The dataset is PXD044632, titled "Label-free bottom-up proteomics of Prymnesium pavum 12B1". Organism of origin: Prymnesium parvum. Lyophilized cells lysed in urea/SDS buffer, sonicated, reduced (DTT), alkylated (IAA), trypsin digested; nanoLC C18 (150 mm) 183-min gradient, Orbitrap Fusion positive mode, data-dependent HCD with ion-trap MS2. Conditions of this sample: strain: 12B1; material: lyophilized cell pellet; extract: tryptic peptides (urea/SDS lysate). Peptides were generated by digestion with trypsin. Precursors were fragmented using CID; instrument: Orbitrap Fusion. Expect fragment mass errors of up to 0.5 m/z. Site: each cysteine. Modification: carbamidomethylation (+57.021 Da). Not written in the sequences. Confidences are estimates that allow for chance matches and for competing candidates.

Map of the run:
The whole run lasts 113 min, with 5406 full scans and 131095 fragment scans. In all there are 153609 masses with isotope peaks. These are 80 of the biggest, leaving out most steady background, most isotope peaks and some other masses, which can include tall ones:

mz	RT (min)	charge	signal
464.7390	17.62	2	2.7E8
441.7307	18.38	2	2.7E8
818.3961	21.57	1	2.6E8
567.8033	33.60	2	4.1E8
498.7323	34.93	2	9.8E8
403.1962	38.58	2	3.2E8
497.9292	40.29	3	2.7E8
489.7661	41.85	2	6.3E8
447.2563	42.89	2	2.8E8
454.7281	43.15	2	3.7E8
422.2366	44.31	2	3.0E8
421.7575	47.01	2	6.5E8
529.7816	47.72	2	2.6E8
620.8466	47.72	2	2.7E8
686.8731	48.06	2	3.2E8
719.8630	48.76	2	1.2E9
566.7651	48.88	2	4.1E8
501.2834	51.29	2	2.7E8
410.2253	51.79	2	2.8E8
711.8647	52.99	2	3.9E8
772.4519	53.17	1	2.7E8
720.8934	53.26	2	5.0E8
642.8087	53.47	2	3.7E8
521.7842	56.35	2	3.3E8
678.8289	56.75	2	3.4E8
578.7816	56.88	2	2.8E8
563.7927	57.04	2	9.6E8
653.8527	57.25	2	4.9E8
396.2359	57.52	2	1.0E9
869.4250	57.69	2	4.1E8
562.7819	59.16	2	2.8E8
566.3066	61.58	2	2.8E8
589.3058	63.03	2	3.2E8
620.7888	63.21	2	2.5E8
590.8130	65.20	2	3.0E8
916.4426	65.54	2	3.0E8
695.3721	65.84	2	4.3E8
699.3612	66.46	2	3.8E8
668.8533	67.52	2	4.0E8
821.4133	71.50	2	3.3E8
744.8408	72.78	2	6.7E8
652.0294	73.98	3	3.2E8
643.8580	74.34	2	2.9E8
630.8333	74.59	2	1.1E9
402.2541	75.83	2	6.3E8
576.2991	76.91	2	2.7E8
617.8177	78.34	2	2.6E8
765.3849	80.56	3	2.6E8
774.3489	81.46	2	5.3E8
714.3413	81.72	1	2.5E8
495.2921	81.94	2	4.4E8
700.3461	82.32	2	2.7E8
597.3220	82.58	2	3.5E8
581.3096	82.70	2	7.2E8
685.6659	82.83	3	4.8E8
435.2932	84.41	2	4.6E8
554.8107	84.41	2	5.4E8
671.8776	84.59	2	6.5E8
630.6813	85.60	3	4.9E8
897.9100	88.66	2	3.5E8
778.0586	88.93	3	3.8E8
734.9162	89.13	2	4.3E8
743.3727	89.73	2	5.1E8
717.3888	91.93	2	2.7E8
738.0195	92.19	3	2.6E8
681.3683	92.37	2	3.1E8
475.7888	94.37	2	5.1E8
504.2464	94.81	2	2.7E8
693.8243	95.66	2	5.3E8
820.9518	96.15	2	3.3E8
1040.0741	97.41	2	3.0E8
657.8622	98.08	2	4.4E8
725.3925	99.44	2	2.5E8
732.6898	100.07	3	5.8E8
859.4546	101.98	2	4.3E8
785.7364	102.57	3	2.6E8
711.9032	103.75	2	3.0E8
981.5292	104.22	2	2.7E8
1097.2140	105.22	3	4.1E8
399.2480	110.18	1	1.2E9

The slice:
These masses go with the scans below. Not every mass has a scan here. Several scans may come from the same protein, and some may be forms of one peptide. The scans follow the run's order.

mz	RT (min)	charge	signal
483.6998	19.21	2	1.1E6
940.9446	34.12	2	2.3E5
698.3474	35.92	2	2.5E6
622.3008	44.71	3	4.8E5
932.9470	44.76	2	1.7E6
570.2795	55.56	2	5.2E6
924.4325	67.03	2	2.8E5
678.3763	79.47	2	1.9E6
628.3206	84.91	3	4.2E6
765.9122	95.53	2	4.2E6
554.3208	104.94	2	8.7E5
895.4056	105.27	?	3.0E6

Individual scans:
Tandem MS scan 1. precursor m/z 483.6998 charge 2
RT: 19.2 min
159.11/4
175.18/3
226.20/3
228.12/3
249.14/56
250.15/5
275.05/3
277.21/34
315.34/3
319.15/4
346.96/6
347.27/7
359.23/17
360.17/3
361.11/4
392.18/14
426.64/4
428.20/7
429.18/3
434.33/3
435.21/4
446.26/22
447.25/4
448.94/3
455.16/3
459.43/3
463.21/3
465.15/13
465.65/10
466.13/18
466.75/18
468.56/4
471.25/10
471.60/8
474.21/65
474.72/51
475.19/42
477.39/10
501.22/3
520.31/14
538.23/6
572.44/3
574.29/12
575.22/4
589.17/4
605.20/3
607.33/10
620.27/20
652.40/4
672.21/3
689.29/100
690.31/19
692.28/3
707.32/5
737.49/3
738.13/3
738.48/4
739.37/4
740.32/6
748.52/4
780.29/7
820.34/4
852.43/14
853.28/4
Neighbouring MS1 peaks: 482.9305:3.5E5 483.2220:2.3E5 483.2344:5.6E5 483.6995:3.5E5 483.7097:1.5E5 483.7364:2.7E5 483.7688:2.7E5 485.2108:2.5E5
Peptide matches:
* WCTDEQK (good)
Protein: Arp2/3 complex 41 kDa subunit (AB1Y20_012064, A0AB34IME9)
Interpreted peaks: 275.05 [y2]; 319.15 [a2]; 346.96 [b2]; 474.21 [prec-H2O++]; 501.22 [y4-H2O]; 620.27 [y5]; 692.28 [b5]; 780.29 [y6]; 820.34 [b6]

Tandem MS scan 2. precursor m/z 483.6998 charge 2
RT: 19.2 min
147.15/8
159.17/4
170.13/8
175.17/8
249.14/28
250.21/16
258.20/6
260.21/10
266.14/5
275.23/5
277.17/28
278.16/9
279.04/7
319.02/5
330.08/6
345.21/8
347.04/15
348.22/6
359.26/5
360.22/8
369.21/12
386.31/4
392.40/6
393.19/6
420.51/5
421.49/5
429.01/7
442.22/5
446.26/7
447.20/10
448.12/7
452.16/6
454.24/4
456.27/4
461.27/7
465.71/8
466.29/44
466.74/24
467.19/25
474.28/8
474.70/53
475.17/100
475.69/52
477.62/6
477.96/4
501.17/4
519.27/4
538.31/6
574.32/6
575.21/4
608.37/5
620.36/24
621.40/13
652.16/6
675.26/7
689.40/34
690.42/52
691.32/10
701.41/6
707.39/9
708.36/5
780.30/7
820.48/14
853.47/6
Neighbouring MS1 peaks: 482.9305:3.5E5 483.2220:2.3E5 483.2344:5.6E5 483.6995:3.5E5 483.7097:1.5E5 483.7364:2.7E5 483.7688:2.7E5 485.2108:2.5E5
The same precursor as scan 1 and at about the same time. Recurring here: that scan's b2, b6, y2, y5 and y6.
Peptide matches:
* WCTDEQK (firm)
Protein: Arp2/3 complex 41 kDa subunit (AB1Y20_012064, A0AB34IME9)
Interpreted peaks: 147.15 [y1]; 258.20 [y2-NH3]; 260.21 [y4++]; 275.23 [y2]; 347.04 [b2]; 386.31 [y3-H2O]; 475.17 [prec-H2O++]; 519.27 [y4]; 620.36 [y5]; 621.40 [y5 isotope]; 780.30 [y6]; 820.48 [b6]

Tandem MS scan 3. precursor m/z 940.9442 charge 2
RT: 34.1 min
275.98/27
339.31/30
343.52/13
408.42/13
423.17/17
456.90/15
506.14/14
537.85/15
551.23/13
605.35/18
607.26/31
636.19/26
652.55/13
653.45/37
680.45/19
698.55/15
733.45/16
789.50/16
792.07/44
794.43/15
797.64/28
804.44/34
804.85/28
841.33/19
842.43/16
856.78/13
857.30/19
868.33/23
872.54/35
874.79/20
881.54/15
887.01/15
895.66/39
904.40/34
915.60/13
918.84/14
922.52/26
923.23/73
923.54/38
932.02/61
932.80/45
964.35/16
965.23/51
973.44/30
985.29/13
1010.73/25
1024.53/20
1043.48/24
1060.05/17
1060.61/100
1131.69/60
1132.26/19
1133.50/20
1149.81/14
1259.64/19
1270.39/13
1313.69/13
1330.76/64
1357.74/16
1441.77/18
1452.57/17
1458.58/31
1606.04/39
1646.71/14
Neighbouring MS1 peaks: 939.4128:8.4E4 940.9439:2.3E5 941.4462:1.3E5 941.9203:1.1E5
Peptide matches:
* QM(ox)FQAQASTGQNQQVAK (firm)
Protein: Arp2/3 complex 41 kDa subunit (AB1Y20_012064, A0AB34IME9)
Interpreted peaks: 275.98 [b2]; 423.17 [b3]; 551.23 [b4]; 605.35 [b5-NH3]; 733.45 [b6-NH3]; 797.64 [y7-H2O]; 804.44 [b7-NH3]; 872.54 [y8]; 932.02 [prec-H2O++]; 973.44 [y9]; 1060.61 [y10]; 1131.69 [y11]; 1259.64 [y12]; 1313.69 [y13-NH3]; 1330.76 [y13]; 1441.77 [y14-NH3]; 1458.58 [y14]; 1606.04 [y15]; 1646.71 [b15-NH3]

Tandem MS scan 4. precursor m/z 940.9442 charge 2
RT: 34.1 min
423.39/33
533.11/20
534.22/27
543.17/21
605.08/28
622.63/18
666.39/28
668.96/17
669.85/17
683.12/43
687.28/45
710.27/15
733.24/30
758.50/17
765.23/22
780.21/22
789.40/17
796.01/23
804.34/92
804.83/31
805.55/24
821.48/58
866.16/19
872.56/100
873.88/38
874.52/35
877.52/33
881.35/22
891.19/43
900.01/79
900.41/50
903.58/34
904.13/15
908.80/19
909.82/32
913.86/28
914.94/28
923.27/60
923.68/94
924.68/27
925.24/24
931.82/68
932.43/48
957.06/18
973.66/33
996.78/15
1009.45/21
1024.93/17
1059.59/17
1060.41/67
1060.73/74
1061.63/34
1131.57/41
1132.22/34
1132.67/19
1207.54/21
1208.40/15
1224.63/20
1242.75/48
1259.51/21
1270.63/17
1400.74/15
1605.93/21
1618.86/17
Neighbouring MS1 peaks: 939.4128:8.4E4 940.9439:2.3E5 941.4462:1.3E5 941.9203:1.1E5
Same precursor as scan 3 and at about the same time. Recurring here: that scan's b3, y8, y9, y10, y11, y12 and y15.
Peptide matches:
* QM(ox)FQAQASTGQNQQVAK (firm)
Protein: Arp2/3 complex 41 kDa subunit (AB1Y20_012064, A0AB34IME9)
Interpreted peaks: 423.39 [b3]; 534.22 [b4-NH3]; 687.28 [y6]; 804.34 [b7-NH3]; 821.48 [b7]; 872.56 [y8]; 931.82 [prec-H2O++]; 973.66 [y9]; 1009.45 [b9]; 1060.73 [y10]; 1061.63 [y10 isotope]; 1131.57 [y11]; 1259.51 [y12]; 1605.93 [y15]

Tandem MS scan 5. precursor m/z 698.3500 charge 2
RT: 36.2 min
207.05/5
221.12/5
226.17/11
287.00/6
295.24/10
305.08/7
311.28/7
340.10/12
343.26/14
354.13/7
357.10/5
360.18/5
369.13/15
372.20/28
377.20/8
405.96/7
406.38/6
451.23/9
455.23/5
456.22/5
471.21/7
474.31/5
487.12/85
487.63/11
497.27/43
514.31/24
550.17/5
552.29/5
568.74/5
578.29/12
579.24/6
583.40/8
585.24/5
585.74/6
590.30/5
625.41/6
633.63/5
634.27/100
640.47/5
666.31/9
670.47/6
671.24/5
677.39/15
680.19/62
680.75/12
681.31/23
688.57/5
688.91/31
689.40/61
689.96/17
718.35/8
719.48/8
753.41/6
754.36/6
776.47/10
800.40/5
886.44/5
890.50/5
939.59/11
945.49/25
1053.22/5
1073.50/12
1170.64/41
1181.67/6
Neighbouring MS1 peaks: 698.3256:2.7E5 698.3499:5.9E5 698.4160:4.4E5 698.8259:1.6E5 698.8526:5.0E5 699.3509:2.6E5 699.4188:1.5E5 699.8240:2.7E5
Peptide matches:
* KPPQPEEQWTR (firm)
Protein: Arp2/3 complex 41 kDa subunit (AB1Y20_012064, A0AB34IME9)
Interpreted peaks: 226.17 [b2]; 295.24 [a3]; 360.18 [y5++]; 451.23 [b4]; 590.30 [y4]; 634.27 [y10++]; 677.39 [b6]; 689.40 [prec-H2O++]; 719.48 [y5]; 945.49 [y7]; 1073.50 [y8]; 1170.64 [y9]

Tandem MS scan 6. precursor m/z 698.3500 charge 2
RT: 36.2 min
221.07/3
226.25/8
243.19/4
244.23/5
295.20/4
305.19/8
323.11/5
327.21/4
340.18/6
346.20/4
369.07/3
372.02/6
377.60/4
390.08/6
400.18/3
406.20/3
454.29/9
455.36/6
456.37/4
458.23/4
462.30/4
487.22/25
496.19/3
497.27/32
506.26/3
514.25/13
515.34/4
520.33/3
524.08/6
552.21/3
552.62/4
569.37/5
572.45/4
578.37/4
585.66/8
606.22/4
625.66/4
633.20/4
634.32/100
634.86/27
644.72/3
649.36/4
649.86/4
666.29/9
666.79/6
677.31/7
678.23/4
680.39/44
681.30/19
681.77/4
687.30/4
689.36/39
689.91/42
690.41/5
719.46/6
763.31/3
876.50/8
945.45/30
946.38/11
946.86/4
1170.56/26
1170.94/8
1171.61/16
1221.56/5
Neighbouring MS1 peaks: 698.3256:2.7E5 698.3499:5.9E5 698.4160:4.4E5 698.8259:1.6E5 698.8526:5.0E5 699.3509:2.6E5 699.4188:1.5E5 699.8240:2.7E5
The same precursor as scan 5 and at about the same time. Shared peaks include that scan's b2, b6, y5, y7, y9 and y10++.
Peptide matches:
* KPPQPEEQWTR (firm)
Protein: Arp2/3 complex 41 kDa subunit (AB1Y20_012064, A0AB34IME9)
Interpreted peaks: 226.25 [b2]; 295.20 [a3]; 305.19 [b3-H2O]; 323.11 [b3]; 462.30 [y3]; 520.33 [a5]; 585.66 [y9++]; 634.32 [y10++]; 649.36 [a6]; 677.31 [b6]; 689.36 [prec-H2O++]; 719.46 [y5]; 945.45 [y7]; 946.38 [y7 isotope]; 1170.56 [y9]; 1221.56 [b10]

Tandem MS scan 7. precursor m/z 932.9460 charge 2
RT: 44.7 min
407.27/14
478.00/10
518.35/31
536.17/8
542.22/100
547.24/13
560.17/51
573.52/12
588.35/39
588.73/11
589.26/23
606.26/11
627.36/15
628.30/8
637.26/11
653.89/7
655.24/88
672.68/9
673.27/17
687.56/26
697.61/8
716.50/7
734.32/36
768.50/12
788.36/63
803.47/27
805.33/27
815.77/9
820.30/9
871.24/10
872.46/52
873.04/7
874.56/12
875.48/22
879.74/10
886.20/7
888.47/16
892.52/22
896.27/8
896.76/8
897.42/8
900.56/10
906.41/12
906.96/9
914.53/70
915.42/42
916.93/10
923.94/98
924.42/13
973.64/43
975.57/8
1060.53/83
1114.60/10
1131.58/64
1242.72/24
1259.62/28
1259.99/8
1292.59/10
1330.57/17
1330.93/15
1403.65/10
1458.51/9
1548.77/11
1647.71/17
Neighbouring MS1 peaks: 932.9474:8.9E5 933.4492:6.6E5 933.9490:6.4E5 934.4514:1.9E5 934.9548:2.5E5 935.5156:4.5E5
Relative to scan 3, the neutral mass is about 16.00 Da lighter. The peaks in common include that scan's y8, y9, y10, y11, y12 and y13. Moved by the same mass: scan 3's b3 to 407.27.
Peptide matches:
* QMFQAQASTGQNQQVAK (firm)
Protein: Arp2/3 complex 41 kDa subunit (AB1Y20_012064, A0AB34IME9)
Interpreted peaks: 407.27 [b3]; 606.26 [b5]; 716.50 [b6-H2O]; 734.32 [b6]; 788.36 [b7-NH3]; 803.47 [y15++]; 805.33 [b7]; 872.46 [y8]; 892.52 [b8]; 923.94 [prec-H2O++]; 973.64 [y9]; 975.57 [b9-H2O]; 1060.53 [y10]; 1114.60 [y11-NH3]; 1131.58 [y11]; 1259.62 [y12]; 1292.59 [b12]; 1330.57 [y13]; 1403.65 [b13-NH3]; 1548.77 [b14]; 1647.71 [b15]

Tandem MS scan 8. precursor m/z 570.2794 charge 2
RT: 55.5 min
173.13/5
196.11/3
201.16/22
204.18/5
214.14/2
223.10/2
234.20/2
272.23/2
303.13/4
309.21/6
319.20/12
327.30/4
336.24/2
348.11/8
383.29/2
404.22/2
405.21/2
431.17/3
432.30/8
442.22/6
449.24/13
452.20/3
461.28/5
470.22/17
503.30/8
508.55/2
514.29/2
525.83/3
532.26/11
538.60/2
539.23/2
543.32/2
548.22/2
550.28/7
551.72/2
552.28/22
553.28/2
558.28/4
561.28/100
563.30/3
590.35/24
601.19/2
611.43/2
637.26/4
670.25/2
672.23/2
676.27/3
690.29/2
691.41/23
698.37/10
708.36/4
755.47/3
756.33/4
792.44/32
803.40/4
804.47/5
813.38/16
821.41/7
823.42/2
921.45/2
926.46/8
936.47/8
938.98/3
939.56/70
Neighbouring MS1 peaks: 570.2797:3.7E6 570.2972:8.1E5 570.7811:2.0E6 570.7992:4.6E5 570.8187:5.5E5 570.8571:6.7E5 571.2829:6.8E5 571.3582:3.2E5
Peptide matches:
* AEFTTSALDGK (firm)
Protein: Arp2/3 complex 41 kDa subunit (AB1Y20_012064, A0AB34IME9)
Interpreted peaks: 173.13 [a2]; 201.16 [b2]; 204.18 [y2]; 319.20 [y3]; 348.11 [b3]; 431.17 [b4-H2O]; 432.30 [y4]; 449.24 [b4]; 470.22 [y9++]; 503.30 [y5]; 532.26 [b5-H2O]; 550.28 [b5]; 561.28 [prec-H2O++]; 590.35 [y6]; 637.26 [b6]; 690.29 [b7-H2O]; 691.41 [y7]; 708.36 [b7]; 792.44 [y8]; 803.40 [b8-H2O]; 821.41 [b8]; 921.45 [y9-H2O]; 936.47 [b9]; 939.56 [y9]

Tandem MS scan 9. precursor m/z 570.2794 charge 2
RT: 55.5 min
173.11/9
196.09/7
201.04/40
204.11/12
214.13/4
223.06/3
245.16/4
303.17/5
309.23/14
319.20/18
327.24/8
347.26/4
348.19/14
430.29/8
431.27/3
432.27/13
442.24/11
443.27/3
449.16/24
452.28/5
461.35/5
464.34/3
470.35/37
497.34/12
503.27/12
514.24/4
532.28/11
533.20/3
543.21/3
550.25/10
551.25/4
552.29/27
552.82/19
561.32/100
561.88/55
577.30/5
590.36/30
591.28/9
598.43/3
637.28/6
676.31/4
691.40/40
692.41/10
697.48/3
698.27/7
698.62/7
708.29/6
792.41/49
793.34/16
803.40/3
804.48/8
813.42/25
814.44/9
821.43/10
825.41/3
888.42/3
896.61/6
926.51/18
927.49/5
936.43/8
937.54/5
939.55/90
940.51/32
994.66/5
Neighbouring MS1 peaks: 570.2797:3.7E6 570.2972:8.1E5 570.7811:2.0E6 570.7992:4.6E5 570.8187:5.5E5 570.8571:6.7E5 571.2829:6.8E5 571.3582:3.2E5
Same precursor as scan 8 and at about the same time. Recurring here: scan 8's y3, y4, y5, y6, y7, y8, y9 and y9++.
Peptide matches:
* AEFTTSALDGK (firm)
Protein: Arp2/3 complex 41 kDa subunit (AB1Y20_012064, A0AB34IME9)
Interpreted peaks: 173.11 [a2]; 201.04 [b2]; 204.11 [y2]; 319.20 [y3]; 348.19 [b3]; 432.27 [y4]; 449.16 [b4]; 470.35 [y9++]; 503.27 [y5]; 532.28 [b5-H2O]; 533.20 [b5-H2O isotope]; 550.25 [b5]; 551.25 [b5 isotope]; 561.32 [prec-H2O++]; 590.36 [y6]; 591.28 [y6 isotope]; 637.28 [b6]; 691.40 [y7]; 692.41 [y7 isotope]; 708.29 [b7]; 792.41 [y8]; 793.34 [y8 isotope]; 803.40 [b8-H2O]; 821.43 [b8]; 936.43 [b9]; 937.54 [b9 isotope]; 939.55 [y9]; 940.51 [y9 isotope]

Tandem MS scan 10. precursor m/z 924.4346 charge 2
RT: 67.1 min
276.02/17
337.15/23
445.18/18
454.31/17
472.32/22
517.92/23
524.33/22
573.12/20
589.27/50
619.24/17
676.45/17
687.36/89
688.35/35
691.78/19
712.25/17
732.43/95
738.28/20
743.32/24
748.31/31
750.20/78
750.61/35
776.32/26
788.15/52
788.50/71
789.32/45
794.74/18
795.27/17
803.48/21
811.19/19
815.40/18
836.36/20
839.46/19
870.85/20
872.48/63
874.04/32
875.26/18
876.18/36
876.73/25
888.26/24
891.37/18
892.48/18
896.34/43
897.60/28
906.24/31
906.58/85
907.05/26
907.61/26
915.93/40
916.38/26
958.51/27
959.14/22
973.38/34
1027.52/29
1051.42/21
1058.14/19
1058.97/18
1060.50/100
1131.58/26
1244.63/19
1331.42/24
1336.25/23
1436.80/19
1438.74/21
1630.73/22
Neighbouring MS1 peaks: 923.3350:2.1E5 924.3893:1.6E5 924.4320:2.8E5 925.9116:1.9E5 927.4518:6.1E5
Compared with scan 7, the neutral mass is about 17.02 Da lighter. Recurring here: that scan's y8, y9, y10, y11 and y15++. Shifted by that mass: scan 7's b5 to 589.27, b7 to 788.50, b15 to 1630.73.
Peptide matches:
* (pyro)-QMFQAQASTGQNQQVAK (firm)
Protein: Arp2/3 complex 41 kDa subunit (AB1Y20_012064, A0AB34IME9)
Interpreted peaks: 445.18 [y4]; 589.27 [b5]; 687.36 [y6]; 688.35 [y6 isotope]; 788.50 [b7]; 789.32 [b7 isotope]; 803.48 [y15++]; 815.40 [y7]; 872.48 [y8]; 973.38 [y9]; 1060.50 [y10]; 1131.58 [y11]; 1630.73 [b15]

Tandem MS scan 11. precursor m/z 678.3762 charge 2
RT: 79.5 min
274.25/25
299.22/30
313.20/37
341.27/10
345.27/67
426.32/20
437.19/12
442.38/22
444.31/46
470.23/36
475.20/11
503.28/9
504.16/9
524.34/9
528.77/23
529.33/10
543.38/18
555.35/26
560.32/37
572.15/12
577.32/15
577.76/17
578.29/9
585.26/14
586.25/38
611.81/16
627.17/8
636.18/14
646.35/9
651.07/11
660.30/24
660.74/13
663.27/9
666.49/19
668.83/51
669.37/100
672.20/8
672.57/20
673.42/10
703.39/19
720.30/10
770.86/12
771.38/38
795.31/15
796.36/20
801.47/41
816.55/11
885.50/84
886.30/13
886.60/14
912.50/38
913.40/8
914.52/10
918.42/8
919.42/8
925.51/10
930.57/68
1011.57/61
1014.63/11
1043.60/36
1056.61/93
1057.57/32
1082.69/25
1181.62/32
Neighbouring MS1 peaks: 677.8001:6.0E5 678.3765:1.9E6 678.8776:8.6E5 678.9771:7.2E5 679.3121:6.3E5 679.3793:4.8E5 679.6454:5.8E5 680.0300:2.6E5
Peptide matches:
* LAQLEEEVVAVR (firm)
Protein: Uncharacterized protein (AB1Y20_015756, A0AB34JY09)
Interpreted peaks: 274.25 [y2]; 313.20 [b3]; 345.27 [y3]; 426.32 [b4]; 444.31 [y4]; 543.38 [y5]; 555.35 [b5]; 586.25 [y10++]; 669.37 [prec-H2O++]; 672.57 [y6]; 673.42 [y6 isotope]; 796.36 [b7-NH3]; 801.47 [y7]; 912.50 [b8]; 913.40 [b8 isotope]; 930.57 [y8]; 1011.57 [b9]; 1043.60 [y9]; 1082.69 [b10]; 1181.62 [b11]

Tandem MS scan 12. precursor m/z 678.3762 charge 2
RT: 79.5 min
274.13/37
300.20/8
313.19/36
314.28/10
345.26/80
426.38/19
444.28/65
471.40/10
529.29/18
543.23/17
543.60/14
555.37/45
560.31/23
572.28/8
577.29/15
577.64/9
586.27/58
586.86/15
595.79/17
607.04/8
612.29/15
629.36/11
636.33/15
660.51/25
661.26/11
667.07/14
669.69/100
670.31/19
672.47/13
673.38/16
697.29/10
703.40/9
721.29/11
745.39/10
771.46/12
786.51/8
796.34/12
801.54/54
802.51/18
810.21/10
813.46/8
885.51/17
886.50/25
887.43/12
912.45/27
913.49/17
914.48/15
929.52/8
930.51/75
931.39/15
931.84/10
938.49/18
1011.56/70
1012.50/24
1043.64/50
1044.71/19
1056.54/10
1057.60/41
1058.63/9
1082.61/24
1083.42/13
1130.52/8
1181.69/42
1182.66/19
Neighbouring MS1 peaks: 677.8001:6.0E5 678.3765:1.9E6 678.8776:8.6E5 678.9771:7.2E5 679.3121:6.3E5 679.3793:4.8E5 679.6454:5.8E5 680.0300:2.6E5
The same precursor as scan 11 and at about the same time. Shared peaks include that scan's y2, y3, y4, y6, y7, y8, y9 and y10++.
Peptide matches:
* LAQLEEEVVAVR (firm)
Protein: Uncharacterized protein (AB1Y20_015756, A0AB34JY09)
Interpreted peaks: 274.13 [y2]; 313.19 [b3]; 345.26 [y3]; 426.38 [b4]; 444.28 [y4]; 555.37 [b5]; 586.27 [y10++]; 669.69 [prec-H2O++]; 672.47 [y6]; 796.34 [b7-NH3]; 801.54 [y7]; 802.51 [y7 isotope]; 813.46 [b7]; 912.45 [b8]; 930.51 [y8]; 931.39 [y8 isotope]; 1011.56 [b9]; 1012.50 [b9 isotope]; 1043.64 [y9]; 1044.71 [y9 isotope]; 1082.61 [b10]; 1083.42 [b10 isotope]; 1181.69 [b11]; 1182.66 [b11 isotope]

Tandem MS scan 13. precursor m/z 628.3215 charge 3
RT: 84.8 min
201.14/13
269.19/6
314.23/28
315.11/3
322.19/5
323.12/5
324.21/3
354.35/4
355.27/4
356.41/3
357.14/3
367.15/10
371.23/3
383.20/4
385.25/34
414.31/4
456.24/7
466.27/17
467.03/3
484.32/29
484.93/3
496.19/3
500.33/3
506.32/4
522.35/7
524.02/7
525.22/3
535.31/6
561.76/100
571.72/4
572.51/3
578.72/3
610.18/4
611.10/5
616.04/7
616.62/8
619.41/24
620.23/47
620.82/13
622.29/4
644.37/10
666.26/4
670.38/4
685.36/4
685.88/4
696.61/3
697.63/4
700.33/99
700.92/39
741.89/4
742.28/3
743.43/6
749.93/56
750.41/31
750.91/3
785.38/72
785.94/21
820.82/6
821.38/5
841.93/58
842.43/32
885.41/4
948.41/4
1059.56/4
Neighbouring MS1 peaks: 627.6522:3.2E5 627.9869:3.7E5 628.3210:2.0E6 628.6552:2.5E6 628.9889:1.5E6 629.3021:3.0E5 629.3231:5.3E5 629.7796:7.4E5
Peptide matches:
* SLLAVCPNNNEVHIFR (firm)
Protein: Arp2/3 complex 41 kDa subunit (AB1Y20_012064, A0AB34IME9)
Interpreted peaks: 201.14 [b2]; 314.23 [b3]; 322.19 [y2]; 367.15 [b4-H2O]; 385.25 [b4]; 466.27 [b5-H2O]; 484.32 [b5]; 561.76 [y14+++]; 620.23 [y10++]; 644.37 [b6]; 700.33 [y11++]; 749.93 [y12++]; 785.38 [y13++]; 841.93 [y14++]

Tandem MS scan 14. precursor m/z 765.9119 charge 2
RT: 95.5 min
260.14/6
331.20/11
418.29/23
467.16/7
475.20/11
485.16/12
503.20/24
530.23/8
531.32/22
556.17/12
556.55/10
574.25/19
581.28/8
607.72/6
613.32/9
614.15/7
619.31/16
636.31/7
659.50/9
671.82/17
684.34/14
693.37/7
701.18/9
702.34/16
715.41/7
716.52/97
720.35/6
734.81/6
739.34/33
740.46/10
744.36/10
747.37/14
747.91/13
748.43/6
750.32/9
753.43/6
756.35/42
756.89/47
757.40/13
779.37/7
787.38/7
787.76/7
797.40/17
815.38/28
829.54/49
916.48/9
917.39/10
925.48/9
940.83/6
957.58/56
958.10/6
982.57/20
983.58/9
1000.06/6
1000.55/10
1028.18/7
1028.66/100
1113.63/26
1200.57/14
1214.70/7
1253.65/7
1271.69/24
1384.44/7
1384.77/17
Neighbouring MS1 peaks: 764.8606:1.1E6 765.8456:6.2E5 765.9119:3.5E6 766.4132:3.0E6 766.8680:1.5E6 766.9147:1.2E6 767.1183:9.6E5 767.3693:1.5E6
Peptide matches:
* TSAGWAQLGQLSAIK (firm)
Protein: Arp2/3 complex 41 kDa subunit (AB1Y20_012064, A0AB34IME9)
Interpreted peaks: 331.20 [y3]; 418.29 [y4]; 475.20 [a5]; 485.16 [b5-H2O]; 503.20 [b5]; 531.32 [y5]; 574.25 [b6]; 659.50 [y6]; 671.82 [y13++]; 684.34 [b7-H2O]; 702.34 [b7]; 715.41 [y14++]; 716.52 [y7]; 756.89 [prec-H2O++]; 787.38 [a8]; 797.40 [b8-H2O]; 815.38 [b8]; 829.54 [y8]; 957.58 [y9]; 982.57 [b10-H2O]; 983.58 [b10-H2O isotope]; 1000.55 [b10]; 1028.66 [y10]; 1113.63 [b11]; 1200.57 [b12]; 1214.70 [y11]; 1271.69 [y12 or b13]; 1384.77 [b14]

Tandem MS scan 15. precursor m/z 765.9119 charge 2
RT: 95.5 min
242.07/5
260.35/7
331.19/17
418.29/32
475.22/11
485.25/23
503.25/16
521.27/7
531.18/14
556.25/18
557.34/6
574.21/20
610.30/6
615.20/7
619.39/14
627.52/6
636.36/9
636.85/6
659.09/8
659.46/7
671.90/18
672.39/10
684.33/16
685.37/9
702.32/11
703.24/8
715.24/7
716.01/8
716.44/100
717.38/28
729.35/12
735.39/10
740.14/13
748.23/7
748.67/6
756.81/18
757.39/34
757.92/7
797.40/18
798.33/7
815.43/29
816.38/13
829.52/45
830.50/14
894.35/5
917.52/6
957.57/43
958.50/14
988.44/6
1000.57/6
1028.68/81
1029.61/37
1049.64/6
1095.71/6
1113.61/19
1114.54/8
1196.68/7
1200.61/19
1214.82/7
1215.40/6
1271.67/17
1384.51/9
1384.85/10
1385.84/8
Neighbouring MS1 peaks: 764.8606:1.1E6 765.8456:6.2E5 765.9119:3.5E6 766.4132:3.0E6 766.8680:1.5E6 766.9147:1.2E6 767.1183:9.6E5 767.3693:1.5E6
Same precursor as scan 14 and at about the same time. The peaks in common include that scan's y4, y6, y7, y8, y9, y10, y11 and y13++.
Peptide matches:
* TSAGWAQLGQLSAIK (firm)
Protein: Arp2/3 complex 41 kDa subunit (AB1Y20_012064, A0AB34IME9)
Interpreted peaks: 242.07 [b3-H2O]; 260.35 [y2]; 331.19 [y3]; 418.29 [y4]; 475.22 [a5]; 485.25 [b5-H2O]; 503.25 [b5]; 556.25 [b6-H2O]; 557.34 [b6-H2O isotope]; 574.21 [b6]; 636.36 [y12++]; 659.46 [y6]; 671.90 [y13++]; 684.33 [b7-H2O]; 685.37 [b7-H2O isotope]; 702.32 [b7]; 716.44 [y7]; 717.38 [y7 isotope]; 757.39 [prec-H2O++]; 797.40 [b8-H2O]; 815.43 [b8]; 816.38 [b8 isotope]; 829.52 [y8]; 830.50 [y8 isotope]; 957.57 [y9]; 958.50 [y9 isotope]; 1000.57 [b10]; 1028.68 [y10]; 1029.61 [y10 isotope]; 1113.61 [b11]; 1114.54 [b11 isotope]; 1196.68 [y11-H2O]; 1200.61 [b12]; 1214.82 [y11]; 1271.67 [y12 or b13]; 1384.85 [b14]; 1385.84 [b14 isotope]

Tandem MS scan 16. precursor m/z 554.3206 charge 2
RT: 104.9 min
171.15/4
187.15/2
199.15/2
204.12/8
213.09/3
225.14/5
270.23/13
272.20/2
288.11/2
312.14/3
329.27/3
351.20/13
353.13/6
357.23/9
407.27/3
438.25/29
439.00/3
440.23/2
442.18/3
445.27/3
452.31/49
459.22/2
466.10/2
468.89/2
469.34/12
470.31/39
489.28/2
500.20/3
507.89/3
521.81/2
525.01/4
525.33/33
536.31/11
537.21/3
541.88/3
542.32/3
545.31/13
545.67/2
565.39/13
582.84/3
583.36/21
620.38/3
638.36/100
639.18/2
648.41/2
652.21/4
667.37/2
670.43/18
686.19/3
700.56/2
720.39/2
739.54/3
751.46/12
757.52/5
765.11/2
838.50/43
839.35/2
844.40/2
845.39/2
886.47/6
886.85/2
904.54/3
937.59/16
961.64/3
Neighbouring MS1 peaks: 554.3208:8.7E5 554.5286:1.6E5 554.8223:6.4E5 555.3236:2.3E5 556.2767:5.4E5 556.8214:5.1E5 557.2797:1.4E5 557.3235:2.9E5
Peptide matches:
* GLVSIISSFGK (firm)
Protein: SMP-30/Gluconolactonase/LRE-like region domain-containing protein (AB1Y20_017345, A0AB34JN48)
Interpreted peaks: 171.15 [b2]; 187.15 [y2-NH3]; 204.12 [y2]; 270.23 [b3]; 329.27 [a4]; 351.20 [y3]; 357.23 [b4]; 438.25 [y4]; 452.31 [b5-H2O]; 469.34 [y9++]; 470.31 [b5]; 525.33 [y5]; 545.31 [prec-H2O++]; 565.39 [b6-H2O]; 583.36 [b6]; 620.38 [y6-H2O]; 638.36 [y6]; 639.18 [y6 isotope]; 670.43 [b7]; 739.54 [b8-H2O]; 751.46 [y7]; 757.52 [b8]; 838.50 [y8]; 839.35 [y8 isotope]; 886.47 [b9-H2O]; 904.54 [b9]; 937.59 [y9]; 961.64 [b10]

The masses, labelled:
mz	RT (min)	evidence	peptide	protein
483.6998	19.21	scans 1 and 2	WCTDEQK	Arp2/3 complex 41 kDa subunit (A0AB34IME9)
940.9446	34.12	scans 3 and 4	QM(ox)FQAQASTGQNQQVAK	Arp2/3 complex 41 kDa subunit (A0AB34IME9)
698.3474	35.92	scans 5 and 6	KPPQPEEQWTR	Arp2/3 complex 41 kDa subunit (A0AB34IME9)
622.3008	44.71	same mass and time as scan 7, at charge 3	QMFQAQASTGQNQQVAK	Arp2/3 complex 41 kDa subunit (A0AB34IME9)
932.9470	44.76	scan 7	QMFQAQASTGQNQQVAK	Arp2/3 complex 41 kDa subunit (A0AB34IME9)
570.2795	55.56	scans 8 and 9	AEFTTSALDGK	Arp2/3 complex 41 kDa subunit (A0AB34IME9)
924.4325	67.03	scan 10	(pyro)-QMFQAQASTGQNQQVAK	Arp2/3 complex 41 kDa subunit (A0AB34IME9)
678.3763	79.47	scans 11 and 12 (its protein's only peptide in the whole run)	LAQLEEEVVAVR	Uncharacterized protein (A0AB34JY09) (rests on one peptide)
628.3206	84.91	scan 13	SLLAVCPNNNEVHIFR	Arp2/3 complex 41 kDa subunit (A0AB34IME9)
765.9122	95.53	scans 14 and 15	TSAGWAQLGQLSAIK	Arp2/3 complex 41 kDa subunit (A0AB34IME9)
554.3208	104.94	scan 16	GLVSIISSFGK	SMP-30/Gluconolactonase/LRE-like region domain-containing protein (A0AB34JN48)
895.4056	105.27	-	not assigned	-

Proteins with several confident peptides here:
- Scans 1, 2, 3, 4, 5, 6, 7, 8, 9, 10, 13, 14 and 15: 6 peptides of Arp2/3 complex 41 kDa subunit (AB1Y20_012064, A0AB34IME9). These scans cover residues 55-81, 143-149, 312-326, 340-356 and 380-390 of its 409 residues.